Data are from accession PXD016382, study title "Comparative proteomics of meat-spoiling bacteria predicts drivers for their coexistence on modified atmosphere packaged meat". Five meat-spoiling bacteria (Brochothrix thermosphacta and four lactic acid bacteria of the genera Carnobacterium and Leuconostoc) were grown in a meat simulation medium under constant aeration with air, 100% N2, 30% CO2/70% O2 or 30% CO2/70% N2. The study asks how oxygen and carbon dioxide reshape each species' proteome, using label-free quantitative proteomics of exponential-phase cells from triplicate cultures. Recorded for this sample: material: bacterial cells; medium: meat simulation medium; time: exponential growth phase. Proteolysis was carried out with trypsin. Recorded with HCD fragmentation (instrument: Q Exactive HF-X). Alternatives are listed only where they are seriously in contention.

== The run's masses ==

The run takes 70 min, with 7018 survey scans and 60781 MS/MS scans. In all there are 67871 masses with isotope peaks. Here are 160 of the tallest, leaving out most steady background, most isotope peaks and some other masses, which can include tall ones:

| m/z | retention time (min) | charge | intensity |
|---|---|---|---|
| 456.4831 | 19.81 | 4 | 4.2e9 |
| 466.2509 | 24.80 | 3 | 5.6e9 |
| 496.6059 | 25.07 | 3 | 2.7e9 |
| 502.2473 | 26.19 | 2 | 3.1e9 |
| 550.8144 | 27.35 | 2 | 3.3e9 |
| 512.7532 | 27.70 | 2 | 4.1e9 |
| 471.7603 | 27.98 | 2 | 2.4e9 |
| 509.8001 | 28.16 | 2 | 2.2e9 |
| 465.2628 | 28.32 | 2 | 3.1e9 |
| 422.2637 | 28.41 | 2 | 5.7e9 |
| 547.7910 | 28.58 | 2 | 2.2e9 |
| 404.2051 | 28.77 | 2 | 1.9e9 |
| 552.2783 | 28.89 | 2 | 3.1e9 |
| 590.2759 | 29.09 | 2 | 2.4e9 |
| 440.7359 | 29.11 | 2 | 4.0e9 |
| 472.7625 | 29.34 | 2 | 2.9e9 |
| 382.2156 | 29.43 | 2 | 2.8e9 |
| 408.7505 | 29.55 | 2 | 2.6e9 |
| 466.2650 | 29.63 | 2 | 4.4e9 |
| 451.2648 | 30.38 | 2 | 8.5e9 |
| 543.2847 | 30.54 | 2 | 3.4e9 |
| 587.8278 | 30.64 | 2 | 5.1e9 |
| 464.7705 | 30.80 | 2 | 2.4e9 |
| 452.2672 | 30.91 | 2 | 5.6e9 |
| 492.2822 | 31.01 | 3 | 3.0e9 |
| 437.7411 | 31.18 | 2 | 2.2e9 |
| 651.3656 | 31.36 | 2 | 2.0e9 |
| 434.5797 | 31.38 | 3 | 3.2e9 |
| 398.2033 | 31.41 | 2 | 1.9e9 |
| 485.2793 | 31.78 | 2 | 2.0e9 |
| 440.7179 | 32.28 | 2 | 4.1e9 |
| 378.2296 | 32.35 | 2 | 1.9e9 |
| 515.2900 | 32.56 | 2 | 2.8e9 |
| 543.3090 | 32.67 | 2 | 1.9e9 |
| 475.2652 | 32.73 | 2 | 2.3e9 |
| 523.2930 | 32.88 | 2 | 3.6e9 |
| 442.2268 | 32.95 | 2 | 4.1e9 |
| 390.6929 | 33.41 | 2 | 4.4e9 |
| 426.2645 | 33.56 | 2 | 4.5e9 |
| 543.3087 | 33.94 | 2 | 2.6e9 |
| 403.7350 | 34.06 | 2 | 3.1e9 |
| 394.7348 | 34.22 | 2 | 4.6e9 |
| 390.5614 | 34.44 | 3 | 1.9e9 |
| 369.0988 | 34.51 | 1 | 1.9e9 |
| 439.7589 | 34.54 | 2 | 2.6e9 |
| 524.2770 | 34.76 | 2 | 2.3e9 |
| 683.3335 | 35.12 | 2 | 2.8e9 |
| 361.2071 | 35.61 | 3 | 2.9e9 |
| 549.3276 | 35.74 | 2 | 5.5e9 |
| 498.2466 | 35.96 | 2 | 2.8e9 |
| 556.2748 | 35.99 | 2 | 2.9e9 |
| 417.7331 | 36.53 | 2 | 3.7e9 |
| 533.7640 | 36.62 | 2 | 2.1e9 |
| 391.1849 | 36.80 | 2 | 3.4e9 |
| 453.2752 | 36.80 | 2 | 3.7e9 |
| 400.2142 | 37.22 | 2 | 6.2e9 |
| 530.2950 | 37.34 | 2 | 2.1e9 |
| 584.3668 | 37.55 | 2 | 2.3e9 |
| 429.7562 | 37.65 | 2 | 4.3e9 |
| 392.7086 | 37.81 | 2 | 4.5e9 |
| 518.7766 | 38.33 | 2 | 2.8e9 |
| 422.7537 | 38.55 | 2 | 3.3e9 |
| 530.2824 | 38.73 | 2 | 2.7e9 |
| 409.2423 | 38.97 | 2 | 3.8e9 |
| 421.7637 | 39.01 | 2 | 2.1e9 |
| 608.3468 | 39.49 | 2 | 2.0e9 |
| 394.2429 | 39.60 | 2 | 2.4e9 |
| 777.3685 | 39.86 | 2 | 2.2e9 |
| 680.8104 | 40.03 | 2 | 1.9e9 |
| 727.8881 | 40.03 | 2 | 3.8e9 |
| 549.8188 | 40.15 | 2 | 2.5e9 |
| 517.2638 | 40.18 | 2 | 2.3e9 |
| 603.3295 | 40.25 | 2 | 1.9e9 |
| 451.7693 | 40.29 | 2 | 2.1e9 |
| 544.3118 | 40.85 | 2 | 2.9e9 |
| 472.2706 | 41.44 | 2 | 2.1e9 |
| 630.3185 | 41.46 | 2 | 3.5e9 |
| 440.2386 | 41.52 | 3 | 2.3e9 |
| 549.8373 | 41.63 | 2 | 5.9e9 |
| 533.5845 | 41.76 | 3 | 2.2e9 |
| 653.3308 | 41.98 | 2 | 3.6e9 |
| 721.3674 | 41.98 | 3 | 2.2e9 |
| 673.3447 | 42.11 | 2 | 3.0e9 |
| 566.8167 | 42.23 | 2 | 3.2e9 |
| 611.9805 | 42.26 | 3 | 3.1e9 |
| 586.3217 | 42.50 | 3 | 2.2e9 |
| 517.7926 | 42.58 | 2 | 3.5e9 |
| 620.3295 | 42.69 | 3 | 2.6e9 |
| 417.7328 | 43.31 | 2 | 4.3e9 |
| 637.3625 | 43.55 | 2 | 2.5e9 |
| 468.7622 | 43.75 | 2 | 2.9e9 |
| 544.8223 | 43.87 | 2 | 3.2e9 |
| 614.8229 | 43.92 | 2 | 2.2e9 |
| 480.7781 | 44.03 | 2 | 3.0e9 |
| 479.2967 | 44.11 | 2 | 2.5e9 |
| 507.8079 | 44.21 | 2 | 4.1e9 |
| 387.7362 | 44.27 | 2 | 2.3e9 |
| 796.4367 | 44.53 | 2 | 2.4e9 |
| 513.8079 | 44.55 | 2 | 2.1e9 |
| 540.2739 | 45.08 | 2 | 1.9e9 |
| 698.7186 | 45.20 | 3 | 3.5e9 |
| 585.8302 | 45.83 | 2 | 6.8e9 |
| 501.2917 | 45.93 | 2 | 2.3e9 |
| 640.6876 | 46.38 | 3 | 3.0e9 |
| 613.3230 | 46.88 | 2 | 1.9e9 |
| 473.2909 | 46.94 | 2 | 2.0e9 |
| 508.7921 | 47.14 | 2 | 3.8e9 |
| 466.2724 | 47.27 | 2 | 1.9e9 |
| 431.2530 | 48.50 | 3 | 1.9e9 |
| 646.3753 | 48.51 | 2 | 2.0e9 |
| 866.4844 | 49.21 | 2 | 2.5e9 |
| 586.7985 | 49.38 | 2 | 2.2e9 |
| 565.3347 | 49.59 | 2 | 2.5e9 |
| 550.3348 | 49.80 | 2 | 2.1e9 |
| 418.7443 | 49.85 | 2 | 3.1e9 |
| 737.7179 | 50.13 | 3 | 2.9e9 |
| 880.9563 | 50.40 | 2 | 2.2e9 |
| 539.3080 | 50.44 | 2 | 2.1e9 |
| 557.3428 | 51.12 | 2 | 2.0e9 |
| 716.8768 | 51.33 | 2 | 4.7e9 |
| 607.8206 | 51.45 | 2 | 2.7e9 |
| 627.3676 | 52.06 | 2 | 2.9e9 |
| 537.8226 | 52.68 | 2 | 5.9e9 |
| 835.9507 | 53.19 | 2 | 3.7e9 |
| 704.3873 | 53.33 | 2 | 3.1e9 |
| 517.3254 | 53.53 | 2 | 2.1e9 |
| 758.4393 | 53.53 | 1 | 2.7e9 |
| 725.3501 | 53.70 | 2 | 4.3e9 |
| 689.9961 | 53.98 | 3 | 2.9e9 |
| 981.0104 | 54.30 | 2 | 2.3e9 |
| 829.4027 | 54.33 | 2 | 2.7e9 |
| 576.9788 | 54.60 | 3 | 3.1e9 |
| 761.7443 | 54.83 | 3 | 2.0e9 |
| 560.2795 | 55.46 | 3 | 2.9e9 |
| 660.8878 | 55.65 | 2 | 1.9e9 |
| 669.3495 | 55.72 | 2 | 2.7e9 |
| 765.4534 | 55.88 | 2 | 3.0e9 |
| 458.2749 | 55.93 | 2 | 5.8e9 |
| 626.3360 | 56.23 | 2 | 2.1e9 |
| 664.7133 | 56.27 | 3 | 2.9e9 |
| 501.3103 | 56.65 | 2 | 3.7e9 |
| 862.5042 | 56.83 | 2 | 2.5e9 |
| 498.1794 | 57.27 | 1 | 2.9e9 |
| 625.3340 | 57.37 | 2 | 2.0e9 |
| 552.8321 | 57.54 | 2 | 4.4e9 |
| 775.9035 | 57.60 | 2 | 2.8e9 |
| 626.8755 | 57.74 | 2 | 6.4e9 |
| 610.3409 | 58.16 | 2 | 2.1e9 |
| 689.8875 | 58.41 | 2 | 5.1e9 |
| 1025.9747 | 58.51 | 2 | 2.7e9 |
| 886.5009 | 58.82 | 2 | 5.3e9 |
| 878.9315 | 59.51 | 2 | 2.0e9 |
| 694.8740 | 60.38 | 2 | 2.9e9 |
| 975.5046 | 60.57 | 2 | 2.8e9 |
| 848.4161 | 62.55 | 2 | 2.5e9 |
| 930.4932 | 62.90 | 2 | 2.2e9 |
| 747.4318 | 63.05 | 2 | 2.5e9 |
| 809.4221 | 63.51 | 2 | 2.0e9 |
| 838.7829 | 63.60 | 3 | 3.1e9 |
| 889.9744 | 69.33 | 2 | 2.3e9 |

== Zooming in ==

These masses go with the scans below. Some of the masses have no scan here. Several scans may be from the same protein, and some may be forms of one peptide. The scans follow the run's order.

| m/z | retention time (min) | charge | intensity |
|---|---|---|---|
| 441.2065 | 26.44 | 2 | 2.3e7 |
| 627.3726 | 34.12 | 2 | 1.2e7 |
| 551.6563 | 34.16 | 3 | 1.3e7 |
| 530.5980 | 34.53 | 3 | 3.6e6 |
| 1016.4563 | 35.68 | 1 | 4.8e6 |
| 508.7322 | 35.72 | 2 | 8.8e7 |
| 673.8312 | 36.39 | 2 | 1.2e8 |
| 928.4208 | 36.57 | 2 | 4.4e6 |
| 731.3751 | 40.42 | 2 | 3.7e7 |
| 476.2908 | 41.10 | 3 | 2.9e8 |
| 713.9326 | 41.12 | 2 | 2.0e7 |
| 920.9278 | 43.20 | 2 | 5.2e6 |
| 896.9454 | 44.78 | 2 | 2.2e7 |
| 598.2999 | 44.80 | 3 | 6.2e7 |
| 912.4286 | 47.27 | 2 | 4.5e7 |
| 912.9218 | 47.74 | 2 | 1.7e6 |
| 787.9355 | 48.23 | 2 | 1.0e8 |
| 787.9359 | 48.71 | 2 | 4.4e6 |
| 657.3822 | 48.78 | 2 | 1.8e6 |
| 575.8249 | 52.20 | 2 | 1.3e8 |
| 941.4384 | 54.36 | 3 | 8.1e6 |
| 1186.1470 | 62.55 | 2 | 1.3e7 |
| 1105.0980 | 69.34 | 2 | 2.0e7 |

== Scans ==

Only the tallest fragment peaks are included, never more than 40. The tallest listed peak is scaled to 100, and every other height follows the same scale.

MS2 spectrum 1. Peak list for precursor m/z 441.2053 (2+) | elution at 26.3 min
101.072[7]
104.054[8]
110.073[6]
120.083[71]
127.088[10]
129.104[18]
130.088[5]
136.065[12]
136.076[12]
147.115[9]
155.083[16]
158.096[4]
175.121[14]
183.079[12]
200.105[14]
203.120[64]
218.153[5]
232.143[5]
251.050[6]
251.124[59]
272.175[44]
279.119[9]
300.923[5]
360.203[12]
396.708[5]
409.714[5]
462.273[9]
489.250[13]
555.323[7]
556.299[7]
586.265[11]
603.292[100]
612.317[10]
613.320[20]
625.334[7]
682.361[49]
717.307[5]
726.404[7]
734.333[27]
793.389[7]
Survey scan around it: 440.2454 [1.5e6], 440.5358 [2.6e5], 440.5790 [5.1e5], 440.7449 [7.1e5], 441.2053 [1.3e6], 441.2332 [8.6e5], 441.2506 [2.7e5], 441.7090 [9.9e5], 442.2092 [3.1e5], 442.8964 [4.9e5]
Call: FMNEQGR
Assignment confidence: firm, 99%
Alternatives: none
Interpreted peaks: {"101.072": "immonium Q", "104.054": "immonium M", "120.083": "immonium F", "158.096": "y1-NH3+", "175.121": "y1+", "232.143": "y2+", "251.124": "a2+", "279.119": "b2+", "360.203": "y3+", "489.250": "y4+", "586.265": "y5-NH3+", "603.292": "y5+", "717.307": "y6-NH3+", "734.333": "y6+"}

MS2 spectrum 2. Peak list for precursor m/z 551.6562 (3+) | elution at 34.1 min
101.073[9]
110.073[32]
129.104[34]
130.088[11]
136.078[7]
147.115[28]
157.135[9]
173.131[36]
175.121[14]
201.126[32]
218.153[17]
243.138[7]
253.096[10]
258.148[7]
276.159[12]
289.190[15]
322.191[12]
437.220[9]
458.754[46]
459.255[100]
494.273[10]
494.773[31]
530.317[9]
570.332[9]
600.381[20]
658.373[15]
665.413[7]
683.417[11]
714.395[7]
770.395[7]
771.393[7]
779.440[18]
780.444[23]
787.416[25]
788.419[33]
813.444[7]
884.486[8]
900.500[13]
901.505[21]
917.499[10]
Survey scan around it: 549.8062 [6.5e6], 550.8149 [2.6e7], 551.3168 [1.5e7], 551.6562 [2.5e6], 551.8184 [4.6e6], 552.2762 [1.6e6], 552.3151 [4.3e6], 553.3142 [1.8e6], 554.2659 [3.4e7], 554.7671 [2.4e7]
Call: VGDKVAIQQNPAVVSK
Assignment confidence: good, 90%
Alternatives: none
Interpreted peaks: {"129.104": "a2+", "130.088": "y1-NH3+", "147.115": "y1+", "570.332": "b6+", "600.381": "y6+", "683.417": "b7+"}

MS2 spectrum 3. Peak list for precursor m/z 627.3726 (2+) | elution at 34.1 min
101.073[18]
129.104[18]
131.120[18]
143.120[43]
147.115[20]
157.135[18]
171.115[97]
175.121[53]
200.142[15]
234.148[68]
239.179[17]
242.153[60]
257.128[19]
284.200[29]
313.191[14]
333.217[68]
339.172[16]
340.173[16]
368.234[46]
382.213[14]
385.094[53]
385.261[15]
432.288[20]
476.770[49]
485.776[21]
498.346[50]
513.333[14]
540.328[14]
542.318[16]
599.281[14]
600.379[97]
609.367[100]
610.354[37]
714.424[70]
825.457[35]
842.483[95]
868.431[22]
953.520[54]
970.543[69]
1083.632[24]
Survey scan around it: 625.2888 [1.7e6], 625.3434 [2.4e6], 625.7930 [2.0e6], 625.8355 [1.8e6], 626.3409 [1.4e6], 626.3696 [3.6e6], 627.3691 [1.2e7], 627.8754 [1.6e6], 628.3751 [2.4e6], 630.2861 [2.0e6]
Relative to scan 2, the neutral mass is about 399.22 Da lighter. Shared peaks include that scan's y1+ and y6+. Moved by the same mass: scan 2's b6+ to 171.115 (b2+ here), b7+ to 284.200 (b3+ here).
Call: VAIQQNPAVVSK
Assignment confidence: firm, 99%
Alternatives: none
Interpreted peaks: {"101.073": "immonium Q", "129.104": "y1-H2O+", "143.120": "a2+", "147.115": "y1+", "171.115": "b2+", "234.148": "y2+", "242.153": "IQ internal", "257.128": "QQ internal", "284.200": "b3+", "313.191": "AIQ internal", "333.217": "y3+", "382.213": "NPAV internal", "432.288": "y4+", "476.770": "y9-H2O++", "485.776": "y9++", "542.318": "y10++", "600.379": "y6+", "714.424": "y7+", "825.457": "y8-NH3+", "842.483": "y8+", "953.520": "y9-NH3+", "970.543": "y9+", "1083.632": "y10+"}

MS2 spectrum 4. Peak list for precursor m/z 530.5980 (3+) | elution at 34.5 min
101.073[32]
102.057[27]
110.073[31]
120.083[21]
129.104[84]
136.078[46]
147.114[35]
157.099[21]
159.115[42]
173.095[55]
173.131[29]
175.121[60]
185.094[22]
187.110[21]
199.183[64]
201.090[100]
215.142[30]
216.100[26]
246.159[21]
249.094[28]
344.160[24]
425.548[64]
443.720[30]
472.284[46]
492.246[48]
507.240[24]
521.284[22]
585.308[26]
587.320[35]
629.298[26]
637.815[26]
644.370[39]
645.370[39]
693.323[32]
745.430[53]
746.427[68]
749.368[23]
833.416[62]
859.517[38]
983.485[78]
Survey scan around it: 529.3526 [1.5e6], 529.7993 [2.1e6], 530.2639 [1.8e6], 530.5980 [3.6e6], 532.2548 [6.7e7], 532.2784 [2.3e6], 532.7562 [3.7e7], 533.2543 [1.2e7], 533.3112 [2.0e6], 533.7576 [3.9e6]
Call: VSQQYPHELSGGMR picked at isotope +1
Assignment confidence: good, 90%
Alternatives: none
Interpreted peaks: {"101.073": "immonium Q", "102.057": "immonium E", "110.073": "immonium H", "136.078": "immonium Y", "159.115": "a2+", "175.121": "y1+", "187.110": "b2+", "344.160": "SQQ internal", "443.720": "y8++", "492.246": "y9++", "507.240": "y5+", "629.298": "y11-NH3++", "637.815": "y11++", "693.323": "y12-NH3++", "749.368": "y7+", "983.485": "y9+"}

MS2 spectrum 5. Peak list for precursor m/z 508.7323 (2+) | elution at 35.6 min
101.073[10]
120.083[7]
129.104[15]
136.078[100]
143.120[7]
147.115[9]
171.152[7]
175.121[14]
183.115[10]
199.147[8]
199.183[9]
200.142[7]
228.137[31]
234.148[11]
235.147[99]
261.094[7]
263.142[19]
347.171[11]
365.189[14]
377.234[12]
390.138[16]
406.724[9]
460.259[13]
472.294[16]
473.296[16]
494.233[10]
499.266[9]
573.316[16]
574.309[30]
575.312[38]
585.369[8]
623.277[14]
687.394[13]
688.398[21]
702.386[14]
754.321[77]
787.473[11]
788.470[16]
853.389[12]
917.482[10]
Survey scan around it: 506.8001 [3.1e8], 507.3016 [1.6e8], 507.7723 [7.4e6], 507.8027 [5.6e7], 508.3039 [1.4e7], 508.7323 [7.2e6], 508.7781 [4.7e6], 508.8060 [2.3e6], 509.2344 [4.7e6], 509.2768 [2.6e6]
Call: YVMEEMSK
Assignment confidence: firm, 99%
Alternatives: none
Interpreted peaks: {"129.104": "y1-H2O+", "136.078": "immonium Y", "147.115": "y1+", "234.148": "y2+", "235.147": "a2+", "261.094": "ME internal", "263.142": "b2+", "365.189": "y3+", "390.138": "MEE internal", "494.233": "y4+", "623.277": "y5+", "754.321": "y6+", "853.389": "y7+"}
Likely also present: VSQEILGDR [z=2] - y1+ 175.121, y3+ 347.171, y4+ 460.259, y6+ 702.386, y8+ 917.482

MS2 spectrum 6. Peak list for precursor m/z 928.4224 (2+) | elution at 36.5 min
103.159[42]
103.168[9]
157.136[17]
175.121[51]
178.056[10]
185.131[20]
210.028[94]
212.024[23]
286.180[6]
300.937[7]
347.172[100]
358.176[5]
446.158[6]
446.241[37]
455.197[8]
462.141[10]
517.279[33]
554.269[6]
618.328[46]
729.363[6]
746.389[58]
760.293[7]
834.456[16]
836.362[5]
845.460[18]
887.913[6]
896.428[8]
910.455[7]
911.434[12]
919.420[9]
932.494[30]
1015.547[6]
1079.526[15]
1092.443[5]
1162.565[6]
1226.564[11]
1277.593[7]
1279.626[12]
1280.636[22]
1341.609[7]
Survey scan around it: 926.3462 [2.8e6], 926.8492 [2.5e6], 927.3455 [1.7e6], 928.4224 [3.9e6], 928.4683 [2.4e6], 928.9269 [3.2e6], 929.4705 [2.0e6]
Call: ALTDNDM[Oxidation]M[Oxidation]SVQTAVGDR
Assignment confidence: firm, 99%
Alternatives: none
Interpreted peaks: {"157.136": "a2+", "175.121": "y1+", "185.131": "b2+", "286.180": "b3+", "347.172": "y3+", "446.158": "TDND internal", "446.241": "y4+", "517.279": "y5+", "618.328": "y6+", "729.363": "y7-NH3+", "746.389": "y7+", "760.293": "b7-NH3+", "836.362": "y15++", "845.460": "y8+", "896.428": "precursor-CH4SO++", "919.420": "precursor-H2O++", "932.494": "y9+", "1079.526": "y10+", "1092.443": "b10-H2O+", "1162.565": "y11-CH4SO+", "1226.564": "y11+", "1277.593": "y12-CH4SO+"}

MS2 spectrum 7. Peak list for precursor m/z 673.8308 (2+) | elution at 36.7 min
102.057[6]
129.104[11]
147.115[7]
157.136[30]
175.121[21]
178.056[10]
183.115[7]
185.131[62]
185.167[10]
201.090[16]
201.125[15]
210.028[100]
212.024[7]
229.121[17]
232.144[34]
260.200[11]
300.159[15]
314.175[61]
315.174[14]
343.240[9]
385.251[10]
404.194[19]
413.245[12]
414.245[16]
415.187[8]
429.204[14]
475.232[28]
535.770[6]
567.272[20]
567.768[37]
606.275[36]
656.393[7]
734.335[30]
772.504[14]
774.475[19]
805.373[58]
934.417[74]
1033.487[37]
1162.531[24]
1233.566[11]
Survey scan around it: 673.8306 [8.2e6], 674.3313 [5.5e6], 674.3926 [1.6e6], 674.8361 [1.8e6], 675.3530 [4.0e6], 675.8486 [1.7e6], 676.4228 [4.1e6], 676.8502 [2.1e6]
Call: IAEVEAQMAGDGR
Assignment confidence: firm, 99%
Alternatives: none
Interpreted peaks: {"102.057": "immonium E", "157.136": "a2+", "175.121": "y1+", "185.131": "b2+", "201.090": "AE internal", "201.125": "EV-CO internal", "229.121": "EV internal", "232.144": "y2+", "300.159": "AEV internal", "314.175": "b3+", "385.251": "a4+", "404.194": "y4+", "413.245": "b4+", "429.204": "AEVE internal", "475.232": "y5+", "606.275": "y6+", "734.335": "y7+", "805.373": "y8+", "934.417": "y9+", "1033.487": "y10+", "1162.531": "y11+", "1233.566": "y12+"}

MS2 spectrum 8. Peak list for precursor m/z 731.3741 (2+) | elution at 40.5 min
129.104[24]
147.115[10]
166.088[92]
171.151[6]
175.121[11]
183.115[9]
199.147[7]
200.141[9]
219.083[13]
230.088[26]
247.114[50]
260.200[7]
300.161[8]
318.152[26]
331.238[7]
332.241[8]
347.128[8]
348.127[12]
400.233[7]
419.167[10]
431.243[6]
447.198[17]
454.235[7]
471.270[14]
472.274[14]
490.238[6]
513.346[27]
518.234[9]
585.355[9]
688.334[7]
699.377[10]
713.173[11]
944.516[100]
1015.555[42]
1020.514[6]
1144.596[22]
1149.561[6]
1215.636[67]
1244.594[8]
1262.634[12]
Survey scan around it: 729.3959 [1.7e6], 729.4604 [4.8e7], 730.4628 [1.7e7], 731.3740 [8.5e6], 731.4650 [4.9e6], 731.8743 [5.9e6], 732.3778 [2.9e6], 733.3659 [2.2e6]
Call: VM[Oxidation]AEAPTTELVER
Assignment confidence: good, 90%
Alternatives: none
Interpreted peaks: {"175.121": "y1+", "183.115": "b2-CH4SO+", "219.083": "M[Oxidation]A internal", "247.114": "b2+", "300.161": "PTT internal", "318.152": "b3+", "348.127": "M[Oxidation]AE internal", "419.167": "M[Oxidation]AEA internal", "447.198": "b4+", "454.235": "b5-CH4SO+", "490.238": "a5+", "518.234": "b5+", "699.377": "precursor-CH4SO++", "944.516": "y8+", "1015.555": "y9+", "1144.596": "y10+", "1215.636": "y11+"}

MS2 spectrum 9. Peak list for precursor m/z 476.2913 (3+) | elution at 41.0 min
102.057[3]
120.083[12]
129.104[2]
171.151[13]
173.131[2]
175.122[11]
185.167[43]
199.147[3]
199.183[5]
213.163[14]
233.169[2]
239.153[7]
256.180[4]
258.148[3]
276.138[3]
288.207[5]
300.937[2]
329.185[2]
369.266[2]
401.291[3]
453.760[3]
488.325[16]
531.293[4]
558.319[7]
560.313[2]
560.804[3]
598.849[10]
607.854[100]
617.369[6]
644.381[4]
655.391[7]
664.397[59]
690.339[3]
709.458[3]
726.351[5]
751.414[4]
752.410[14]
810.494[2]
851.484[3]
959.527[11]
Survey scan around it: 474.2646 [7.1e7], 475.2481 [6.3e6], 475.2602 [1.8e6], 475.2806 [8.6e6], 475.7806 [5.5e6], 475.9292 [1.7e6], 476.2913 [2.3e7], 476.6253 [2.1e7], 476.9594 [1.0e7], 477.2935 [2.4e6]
Call: VLVRPSGTESLIR
Assignment confidence: firm, 99%
Alternatives: none
Interpreted peaks: {"102.057": "immonium E", "175.122": "y1+", "185.167": "a2+", "213.163": "b2+", "256.180": "VR internal", "288.207": "y2+", "369.266": "LVR internal", "401.291": "y3+", "488.325": "y4+", "558.319": "y10++", "598.849": "y11-H2O++", "607.854": "y11++", "617.369": "y5+", "655.391": "y12-H2O++", "664.397": "y12++", "810.494": "b8+", "959.527": "y9+"}

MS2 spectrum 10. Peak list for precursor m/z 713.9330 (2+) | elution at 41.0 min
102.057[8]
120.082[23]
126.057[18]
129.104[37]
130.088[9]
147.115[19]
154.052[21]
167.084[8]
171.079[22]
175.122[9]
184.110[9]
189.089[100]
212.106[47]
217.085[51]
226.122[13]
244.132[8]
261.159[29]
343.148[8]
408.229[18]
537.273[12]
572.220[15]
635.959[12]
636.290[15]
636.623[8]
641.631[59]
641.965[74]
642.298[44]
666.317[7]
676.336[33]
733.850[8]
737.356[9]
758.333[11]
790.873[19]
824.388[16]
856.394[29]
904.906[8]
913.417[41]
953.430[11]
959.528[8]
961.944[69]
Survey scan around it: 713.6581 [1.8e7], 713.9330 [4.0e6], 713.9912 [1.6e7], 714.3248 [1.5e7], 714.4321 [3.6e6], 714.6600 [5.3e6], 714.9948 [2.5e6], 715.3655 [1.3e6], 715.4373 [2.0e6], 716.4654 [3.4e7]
Call: VLVRPSGTESLIR
Assignment confidence: tentative, 60%
Alternatives: none
Interpreted peaks: {"175.122": "y1+", "959.528": "y9+"}

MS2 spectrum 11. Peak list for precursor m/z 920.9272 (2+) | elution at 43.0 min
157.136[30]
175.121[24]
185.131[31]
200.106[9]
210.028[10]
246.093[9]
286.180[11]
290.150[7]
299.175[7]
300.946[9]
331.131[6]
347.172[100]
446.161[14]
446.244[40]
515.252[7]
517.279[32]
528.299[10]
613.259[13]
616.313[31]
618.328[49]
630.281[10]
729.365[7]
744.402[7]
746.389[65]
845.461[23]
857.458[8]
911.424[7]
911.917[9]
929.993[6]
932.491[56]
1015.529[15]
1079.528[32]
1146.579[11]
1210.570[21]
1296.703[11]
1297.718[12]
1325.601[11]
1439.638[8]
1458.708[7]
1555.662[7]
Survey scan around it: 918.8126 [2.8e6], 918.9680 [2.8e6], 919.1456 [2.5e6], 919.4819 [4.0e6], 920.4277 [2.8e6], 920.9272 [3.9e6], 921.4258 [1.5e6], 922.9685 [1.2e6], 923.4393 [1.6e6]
Call: ALTDNDMM[Oxidation]SVQTAVGDR picked at isotope +1
Assignment confidence: firm, 98%
Alternatives: none
Interpreted peaks: {"157.136": "a2+", "175.121": "y1+", "185.131": "b2+", "286.180": "b3+", "290.150": "y2+", "331.131": "TDN internal", "347.172": "y3+", "446.161": "TDND internal", "446.244": "y4+", "515.252": "b5+", "517.279": "y5+", "613.259": "b6-NH3+", "618.328": "y6+", "630.281": "b6+", "729.365": "y7-NH3+", "746.389": "y7+", "845.461": "y8+", "911.424": "precursor-H2O++", "911.917": "precursor-NH3++", "932.491": "y9+", "1015.529": "y10-CH4SO+", "1079.528": "y10+", "1146.579": "y11-CH4SO+", "1210.570": "y11+", "1325.601": "y12+", "1439.638": "y13+"}

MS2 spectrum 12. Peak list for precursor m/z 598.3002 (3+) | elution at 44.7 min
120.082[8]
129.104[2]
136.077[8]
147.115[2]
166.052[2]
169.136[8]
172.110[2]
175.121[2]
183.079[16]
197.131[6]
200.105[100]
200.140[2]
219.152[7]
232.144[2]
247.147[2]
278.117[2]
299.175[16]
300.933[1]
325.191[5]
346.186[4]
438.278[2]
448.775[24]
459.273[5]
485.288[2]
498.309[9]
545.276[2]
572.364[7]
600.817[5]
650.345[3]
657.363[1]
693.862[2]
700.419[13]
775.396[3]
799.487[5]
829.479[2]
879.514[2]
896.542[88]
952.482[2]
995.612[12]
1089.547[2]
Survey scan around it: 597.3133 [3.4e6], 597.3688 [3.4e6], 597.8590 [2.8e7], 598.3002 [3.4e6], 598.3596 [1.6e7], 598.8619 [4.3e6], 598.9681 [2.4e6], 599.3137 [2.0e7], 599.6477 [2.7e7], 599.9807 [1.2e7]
Call: SDYNLGGEQSGHIIFR
Assignment confidence: good, 90%
Alternatives: none
Interpreted peaks: {"120.082": "immonium F", "136.077": "immonium Y", "175.121": "y1+", "600.817": "y11++", "657.363": "y12++", "829.479": "y7+"}

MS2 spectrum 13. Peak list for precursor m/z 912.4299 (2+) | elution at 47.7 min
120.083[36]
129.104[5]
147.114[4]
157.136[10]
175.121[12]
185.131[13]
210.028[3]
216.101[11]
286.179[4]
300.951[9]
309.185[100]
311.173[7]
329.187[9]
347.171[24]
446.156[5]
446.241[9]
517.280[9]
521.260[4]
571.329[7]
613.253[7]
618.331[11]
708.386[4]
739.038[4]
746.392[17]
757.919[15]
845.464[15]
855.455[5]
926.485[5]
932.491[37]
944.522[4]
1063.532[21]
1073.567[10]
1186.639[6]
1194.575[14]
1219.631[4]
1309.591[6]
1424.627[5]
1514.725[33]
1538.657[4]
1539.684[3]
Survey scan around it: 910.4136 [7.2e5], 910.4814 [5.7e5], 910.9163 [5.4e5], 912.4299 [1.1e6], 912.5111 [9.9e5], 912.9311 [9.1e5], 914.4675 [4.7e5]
Compared with scan 6, this peptide measures about 31.99 Da lighter. Shared peaks include that scan's y1+, y3+, y4+, y5+, y6+, y7+, y8+ and y9+. Shifted by that mass: that scan's y11+ to 1194.575.
Call: ALTDNDMMSVQTAVGDR
Assignment confidence: firm, 99%
Alternatives: none
Interpreted peaks: {"157.136": "a2+", "175.121": "y1+", "185.131": "b2+", "286.179": "b3+", "311.173": "VQT-H2O internal", "329.187": "VQT internal", "347.171": "y3+", "446.156": "TDND internal", "446.241": "y4+", "517.280": "y5+", "613.253": "b6-NH3+", "618.331": "y6+", "746.392": "y7+", "845.464": "y8+", "932.491": "y9+", "1063.532": "y10+", "1194.575": "y11+", "1309.591": "y12+"}

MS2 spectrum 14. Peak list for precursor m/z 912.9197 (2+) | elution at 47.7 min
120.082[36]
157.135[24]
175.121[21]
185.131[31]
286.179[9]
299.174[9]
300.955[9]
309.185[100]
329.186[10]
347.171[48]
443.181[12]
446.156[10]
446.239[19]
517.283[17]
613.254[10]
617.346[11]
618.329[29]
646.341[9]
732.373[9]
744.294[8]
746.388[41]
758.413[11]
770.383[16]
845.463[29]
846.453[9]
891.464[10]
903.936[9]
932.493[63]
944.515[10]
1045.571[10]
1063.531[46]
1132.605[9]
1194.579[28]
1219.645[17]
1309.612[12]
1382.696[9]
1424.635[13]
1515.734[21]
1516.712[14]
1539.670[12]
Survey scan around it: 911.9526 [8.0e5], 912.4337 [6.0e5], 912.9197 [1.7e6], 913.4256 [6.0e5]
Relative to scan 13, the neutral mass is about 0.98 Da heavier. Recurring here: scan 13's y5+, y6+, y7+, y8+, y9+, y10+, y11+ and y12+.
Call: ALTDN[Deamidated]DMMSVQTAVGDR
Assignment confidence: firm, 99%
Alternatives: none
Interpreted peaks: {"157.135": "a2+", "175.121": "y1+", "185.131": "b2+", "286.179": "b3+", "329.186": "VQT internal", "347.171": "y3+", "446.239": "y4+", "517.283": "y5+", "613.254": "b6-H2O+", "618.329": "y6+", "744.294": "b7-H2O+", "746.388": "y7+", "845.463": "y8+", "932.493": "y9+", "1063.531": "y10+", "1194.579": "y11+", "1309.612": "y12+", "1424.635": "y13+", "1539.670": "y14+"}

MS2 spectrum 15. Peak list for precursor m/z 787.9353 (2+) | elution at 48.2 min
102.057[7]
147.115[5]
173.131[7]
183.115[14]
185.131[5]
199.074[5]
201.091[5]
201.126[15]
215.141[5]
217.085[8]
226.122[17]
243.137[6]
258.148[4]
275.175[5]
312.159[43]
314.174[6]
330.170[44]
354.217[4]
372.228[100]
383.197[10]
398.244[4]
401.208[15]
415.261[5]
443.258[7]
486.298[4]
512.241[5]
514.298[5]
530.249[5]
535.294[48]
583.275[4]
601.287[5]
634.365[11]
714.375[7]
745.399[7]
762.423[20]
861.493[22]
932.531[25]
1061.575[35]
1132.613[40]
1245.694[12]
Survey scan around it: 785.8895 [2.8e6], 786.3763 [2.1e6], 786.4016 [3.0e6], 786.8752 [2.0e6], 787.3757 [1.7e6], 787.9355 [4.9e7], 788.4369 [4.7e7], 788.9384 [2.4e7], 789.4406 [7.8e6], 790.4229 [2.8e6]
Call: LSELAEAVQVYPQK
Assignment confidence: firm, 99%
Alternatives: none
Interpreted peaks: {"102.057": "immonium E", "147.115": "y1+", "173.131": "a2+", "183.115": "b2-H2O+", "185.131": "LA internal", "199.074": "SE-H2O internal", "201.091": "AE internal", "201.126": "b2+", "215.141": "EL-CO internal", "217.085": "SE internal", "226.122": "PQ internal", "243.137": "EL internal", "258.148": "y2-NH3+", "275.175": "y2+", "312.159": "b3-H2O+", "314.174": "ELA internal", "330.170": "b3+", "354.217": "y3-H2O+", "372.228": "y3+", "398.244": "AVQV internal", "401.208": "SELA internal", "415.261": "a4+", "443.258": "b4+", "486.298": "a5+", "514.298": "b5+", "535.294": "y4+", "634.365": "y5+", "714.375": "b7+", "745.399": "y6-NH3+", "762.423": "y6+", "861.493": "y7+", "932.531": "y8+", "1061.575": "y9+", "1132.613": "y10+", "1245.694": "y11+"}

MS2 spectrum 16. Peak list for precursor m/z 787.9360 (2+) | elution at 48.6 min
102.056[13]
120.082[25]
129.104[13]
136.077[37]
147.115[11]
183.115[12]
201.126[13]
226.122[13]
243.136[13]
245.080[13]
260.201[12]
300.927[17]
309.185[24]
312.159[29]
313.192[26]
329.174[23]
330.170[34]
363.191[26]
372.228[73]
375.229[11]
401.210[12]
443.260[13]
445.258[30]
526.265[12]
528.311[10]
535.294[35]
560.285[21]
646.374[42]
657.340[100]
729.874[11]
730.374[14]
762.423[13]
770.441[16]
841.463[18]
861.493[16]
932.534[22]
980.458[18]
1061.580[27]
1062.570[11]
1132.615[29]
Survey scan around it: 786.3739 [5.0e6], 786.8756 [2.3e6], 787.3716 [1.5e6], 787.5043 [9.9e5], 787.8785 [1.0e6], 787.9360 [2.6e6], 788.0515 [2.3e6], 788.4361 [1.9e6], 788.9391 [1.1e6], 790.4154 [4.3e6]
The same precursor as scan 15 and at about the same time. Recurring here: that scan's y1+, y3+, y4+, y6+, y7+, y8+, y9+ and y10+.
Call: LSELAEAVQVYPQK
Assignment confidence: firm, 99%
Alternatives: none
Interpreted peaks: {"102.056": "immonium E", "129.104": "y1-H2O+", "136.077": "immonium Y", "147.115": "y1+", "183.115": "b2-H2O+", "201.126": "b2+", "312.159": "b3-H2O+", "330.170": "b3+", "372.228": "y3+", "401.210": "SELA internal", "443.260": "b4+", "535.294": "y4+", "762.423": "y6+", "861.493": "y7+", "932.534": "y8+", "1061.580": "y9+", "1132.615": "y10+"}
Likely also present: GALHDEAASAGYETFAIPDGVGGR [z=3] - y5+ 445.258, y6+ 560.285, y7+ 657.340, y9+ 841.463, b11+ 980.458

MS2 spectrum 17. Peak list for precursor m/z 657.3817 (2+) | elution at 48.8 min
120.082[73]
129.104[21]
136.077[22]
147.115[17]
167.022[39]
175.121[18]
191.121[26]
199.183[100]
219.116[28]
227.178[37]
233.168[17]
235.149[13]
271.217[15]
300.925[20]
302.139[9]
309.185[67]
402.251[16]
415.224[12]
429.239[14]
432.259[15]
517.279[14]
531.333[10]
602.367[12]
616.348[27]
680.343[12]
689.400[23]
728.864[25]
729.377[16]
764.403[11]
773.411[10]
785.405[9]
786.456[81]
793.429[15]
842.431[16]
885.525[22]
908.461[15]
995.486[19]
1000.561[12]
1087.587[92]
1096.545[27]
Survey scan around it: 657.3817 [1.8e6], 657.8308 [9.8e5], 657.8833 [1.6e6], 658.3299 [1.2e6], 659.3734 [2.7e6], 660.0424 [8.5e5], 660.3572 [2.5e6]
Call: LISDVGIVDVQR
Assignment confidence: firm, 99%
Alternatives: none
Interpreted peaks: {"175.121": "y1+", "199.183": "a2+", "227.178": "b2+", "302.139": "SDV internal", "402.251": "y3+", "415.224": "ISDV internal", "429.239": "b4+", "517.279": "y4+", "616.348": "y5+", "786.456": "y7+", "885.525": "y8+", "1000.561": "y9+", "1087.587": "y10+"}
Likely also present: FATSDLNDLYR [z=2] - b2+ 219.116, y5+ 680.343, y6+ 793.429, y7+ 908.461, y8+ 995.486, y9+ 1096.545

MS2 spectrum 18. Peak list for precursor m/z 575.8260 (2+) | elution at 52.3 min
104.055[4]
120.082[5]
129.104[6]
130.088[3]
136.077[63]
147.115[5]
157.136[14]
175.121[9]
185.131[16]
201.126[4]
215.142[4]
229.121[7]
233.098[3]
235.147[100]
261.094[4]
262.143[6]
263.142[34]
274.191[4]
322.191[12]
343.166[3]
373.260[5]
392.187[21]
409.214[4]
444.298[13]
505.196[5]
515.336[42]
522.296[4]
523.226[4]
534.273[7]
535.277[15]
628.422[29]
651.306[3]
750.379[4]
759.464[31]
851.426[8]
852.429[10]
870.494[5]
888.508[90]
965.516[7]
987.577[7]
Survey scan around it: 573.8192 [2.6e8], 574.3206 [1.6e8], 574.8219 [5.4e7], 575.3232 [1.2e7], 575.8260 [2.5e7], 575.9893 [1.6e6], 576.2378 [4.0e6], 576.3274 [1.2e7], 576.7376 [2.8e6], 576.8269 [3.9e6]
Call: YVEMIAAVVR
Assignment confidence: firm, 99%
Alternatives: none
Interpreted peaks: {"104.055": "immonium M", "136.077": "immonium Y", "157.136": "IA-CO internal", "175.121": "y1+", "185.131": "IA internal", "201.126": "VE-CO internal", "229.121": "VE internal", "233.098": "EM-CO internal", "235.147": "a2+", "261.094": "EM internal", "263.142": "b2+", "274.191": "y2+", "373.260": "y3+", "392.187": "b3+", "444.298": "y4+", "515.336": "y5+", "523.226": "b4+", "628.422": "y6+", "759.464": "y7+", "870.494": "y8-H2O+", "888.508": "y8+", "987.577": "y9+"}

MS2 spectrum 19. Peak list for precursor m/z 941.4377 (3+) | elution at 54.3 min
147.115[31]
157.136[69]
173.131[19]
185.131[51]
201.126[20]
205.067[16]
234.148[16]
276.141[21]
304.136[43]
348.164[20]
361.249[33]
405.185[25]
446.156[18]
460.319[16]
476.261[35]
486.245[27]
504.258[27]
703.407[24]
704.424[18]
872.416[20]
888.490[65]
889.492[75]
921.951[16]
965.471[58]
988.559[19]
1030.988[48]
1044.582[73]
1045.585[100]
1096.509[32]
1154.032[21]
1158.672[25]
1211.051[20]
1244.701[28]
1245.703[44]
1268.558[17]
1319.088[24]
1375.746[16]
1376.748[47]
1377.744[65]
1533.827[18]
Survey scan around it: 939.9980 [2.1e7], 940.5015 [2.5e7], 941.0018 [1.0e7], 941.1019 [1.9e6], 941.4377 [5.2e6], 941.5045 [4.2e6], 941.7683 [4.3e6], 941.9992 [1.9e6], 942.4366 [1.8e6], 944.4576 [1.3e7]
Call: ALTDNDMMSVQTAVGDRYVMEEMSK picked at isotope +1
Assignment confidence: good, 90%
Alternatives: none
Interpreted peaks: {"147.115": "y1+", "157.136": "a2+", "185.131": "b2+", "234.148": "y2+", "348.164": "y3-NH3+", "446.156": "TDND internal", "872.416": "y15++", "921.951": "y16++", "965.471": "y17++", "1030.988": "y18++", "1096.509": "y19++", "1154.032": "y20++", "1211.051": "y21++", "1268.558": "y22++", "1319.088": "y23++"}

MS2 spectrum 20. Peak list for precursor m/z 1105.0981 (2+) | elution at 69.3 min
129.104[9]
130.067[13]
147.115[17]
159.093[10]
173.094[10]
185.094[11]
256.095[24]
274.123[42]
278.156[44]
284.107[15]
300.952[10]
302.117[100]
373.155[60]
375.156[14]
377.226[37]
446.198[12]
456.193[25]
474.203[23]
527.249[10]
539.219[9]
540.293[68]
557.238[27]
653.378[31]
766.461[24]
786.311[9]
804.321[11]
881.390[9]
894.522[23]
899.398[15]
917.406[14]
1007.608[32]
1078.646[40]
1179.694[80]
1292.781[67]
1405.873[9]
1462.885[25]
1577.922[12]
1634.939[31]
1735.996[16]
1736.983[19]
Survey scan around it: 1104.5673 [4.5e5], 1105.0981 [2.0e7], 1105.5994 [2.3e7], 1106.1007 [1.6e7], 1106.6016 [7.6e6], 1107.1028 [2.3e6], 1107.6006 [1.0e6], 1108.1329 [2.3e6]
Call: DWATTGDGLLTALQLLYVMK
Assignment confidence: firm, 99%
Alternatives: none
Interpreted peaks: {"129.104": "y1-H2O+", "147.115": "y1+", "159.093": "immonium W", "173.094": "AT internal", "274.123": "a2+", "278.156": "y2+", "284.107": "b2-H2O+", "302.117": "b2+", "373.155": "b3+", "375.156": "TTGD internal", "377.226": "y3+", "456.193": "b4-H2O+", "474.203": "b4+", "540.293": "y4+", "557.238": "b5-H2O+", "653.378": "y5+", "766.461": "y6+", "786.311": "b8-H2O+", "804.321": "b8+", "894.522": "y7+", "899.398": "b9-H2O+", "917.406": "b9+", "1007.608": "y8+", "1078.646": "y9+", "1179.694": "y10+", "1292.781": "y11+", "1405.873": "y12+", "1462.885": "y13+", "1577.922": "y14+", "1634.939": "y15+", "1735.996": "y16+"}

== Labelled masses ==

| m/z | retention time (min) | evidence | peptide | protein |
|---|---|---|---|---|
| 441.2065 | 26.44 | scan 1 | FMNEQGR | glmM |
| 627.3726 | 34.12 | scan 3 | VAIQQNPAVVSK | glmM |
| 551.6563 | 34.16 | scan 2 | VGDKVAIQQNPAVVSK | glmM |
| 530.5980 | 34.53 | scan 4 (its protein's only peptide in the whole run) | VSQQYPHELSGGMR picked at isotope +1 | Nickel import system ATP-binding protein NikD (A0AB35FYY7) (rests on one peptide) |
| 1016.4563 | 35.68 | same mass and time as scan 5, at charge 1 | YVMEEMSK | glmM |
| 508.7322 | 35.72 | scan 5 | YVMEEMSK | glmM |
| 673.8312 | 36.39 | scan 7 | IAEVEAQMAGDGR | glmM |
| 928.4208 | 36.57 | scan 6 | ALTDNDM[Oxidation]M[Oxidation]SVQTAVGDR | glmM |
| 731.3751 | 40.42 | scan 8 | VM[Oxidation]AEAPTTELVER | glmM |
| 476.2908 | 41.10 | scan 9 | VLVRPSGTESLIR | glmM |
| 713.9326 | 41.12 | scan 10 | VLVRPSGTESLIR (uncertain) | glmM, if the peptide is right |
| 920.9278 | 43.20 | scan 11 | ALTDNDMM[Oxidation]SVQTAVGDR picked at isotope +1 | glmM |
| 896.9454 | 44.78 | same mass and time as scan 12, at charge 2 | SDYNLGGEQSGHIIFR | glmM |
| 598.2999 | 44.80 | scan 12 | SDYNLGGEQSGHIIFR | glmM |
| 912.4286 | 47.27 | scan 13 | ALTDNDMMSVQTAVGDR | glmM |
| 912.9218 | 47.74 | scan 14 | ALTDN[Deamidated]DMMSVQTAVGDR | glmM |
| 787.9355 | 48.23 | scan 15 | LSELAEAVQVYPQK | glmM |
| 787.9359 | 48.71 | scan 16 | LSELAEAVQVYPQK | glmM |
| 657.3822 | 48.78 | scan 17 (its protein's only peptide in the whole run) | LISDVGIVDVQR | Nickel import system ATP-binding protein NikD (A0AB35FYY7) (rests on one peptide) |
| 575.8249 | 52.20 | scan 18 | YVEMIAAVVR | glmM |
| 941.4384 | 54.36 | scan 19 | ALTDNDMMSVQTAVGDRYVMEEMSK picked at isotope +1 | glmM |
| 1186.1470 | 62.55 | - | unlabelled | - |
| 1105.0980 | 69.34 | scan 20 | DWATTGDGLLTALQLLYVMK | glmM |

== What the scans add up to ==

- Scans 1, 2, 3, 5, 6, 7, 8, 9, 11, 12, 13, 14, 15, 16, 18, 19 and 20: 13 peptides of Phosphoglucosamine mutase (glmM, A0AB35FY49). These scans cover residues 275-281, 300-360, 366-379 and 385-449 of its 454 residues. Scan 10 may belong here too.
- Scans 4 and 17: 2 peptides of Nickel import system ATP-binding protein NikD (KII88_05070, A0AB35FYY7). These scans cover residues 135-160 of its 331 residues.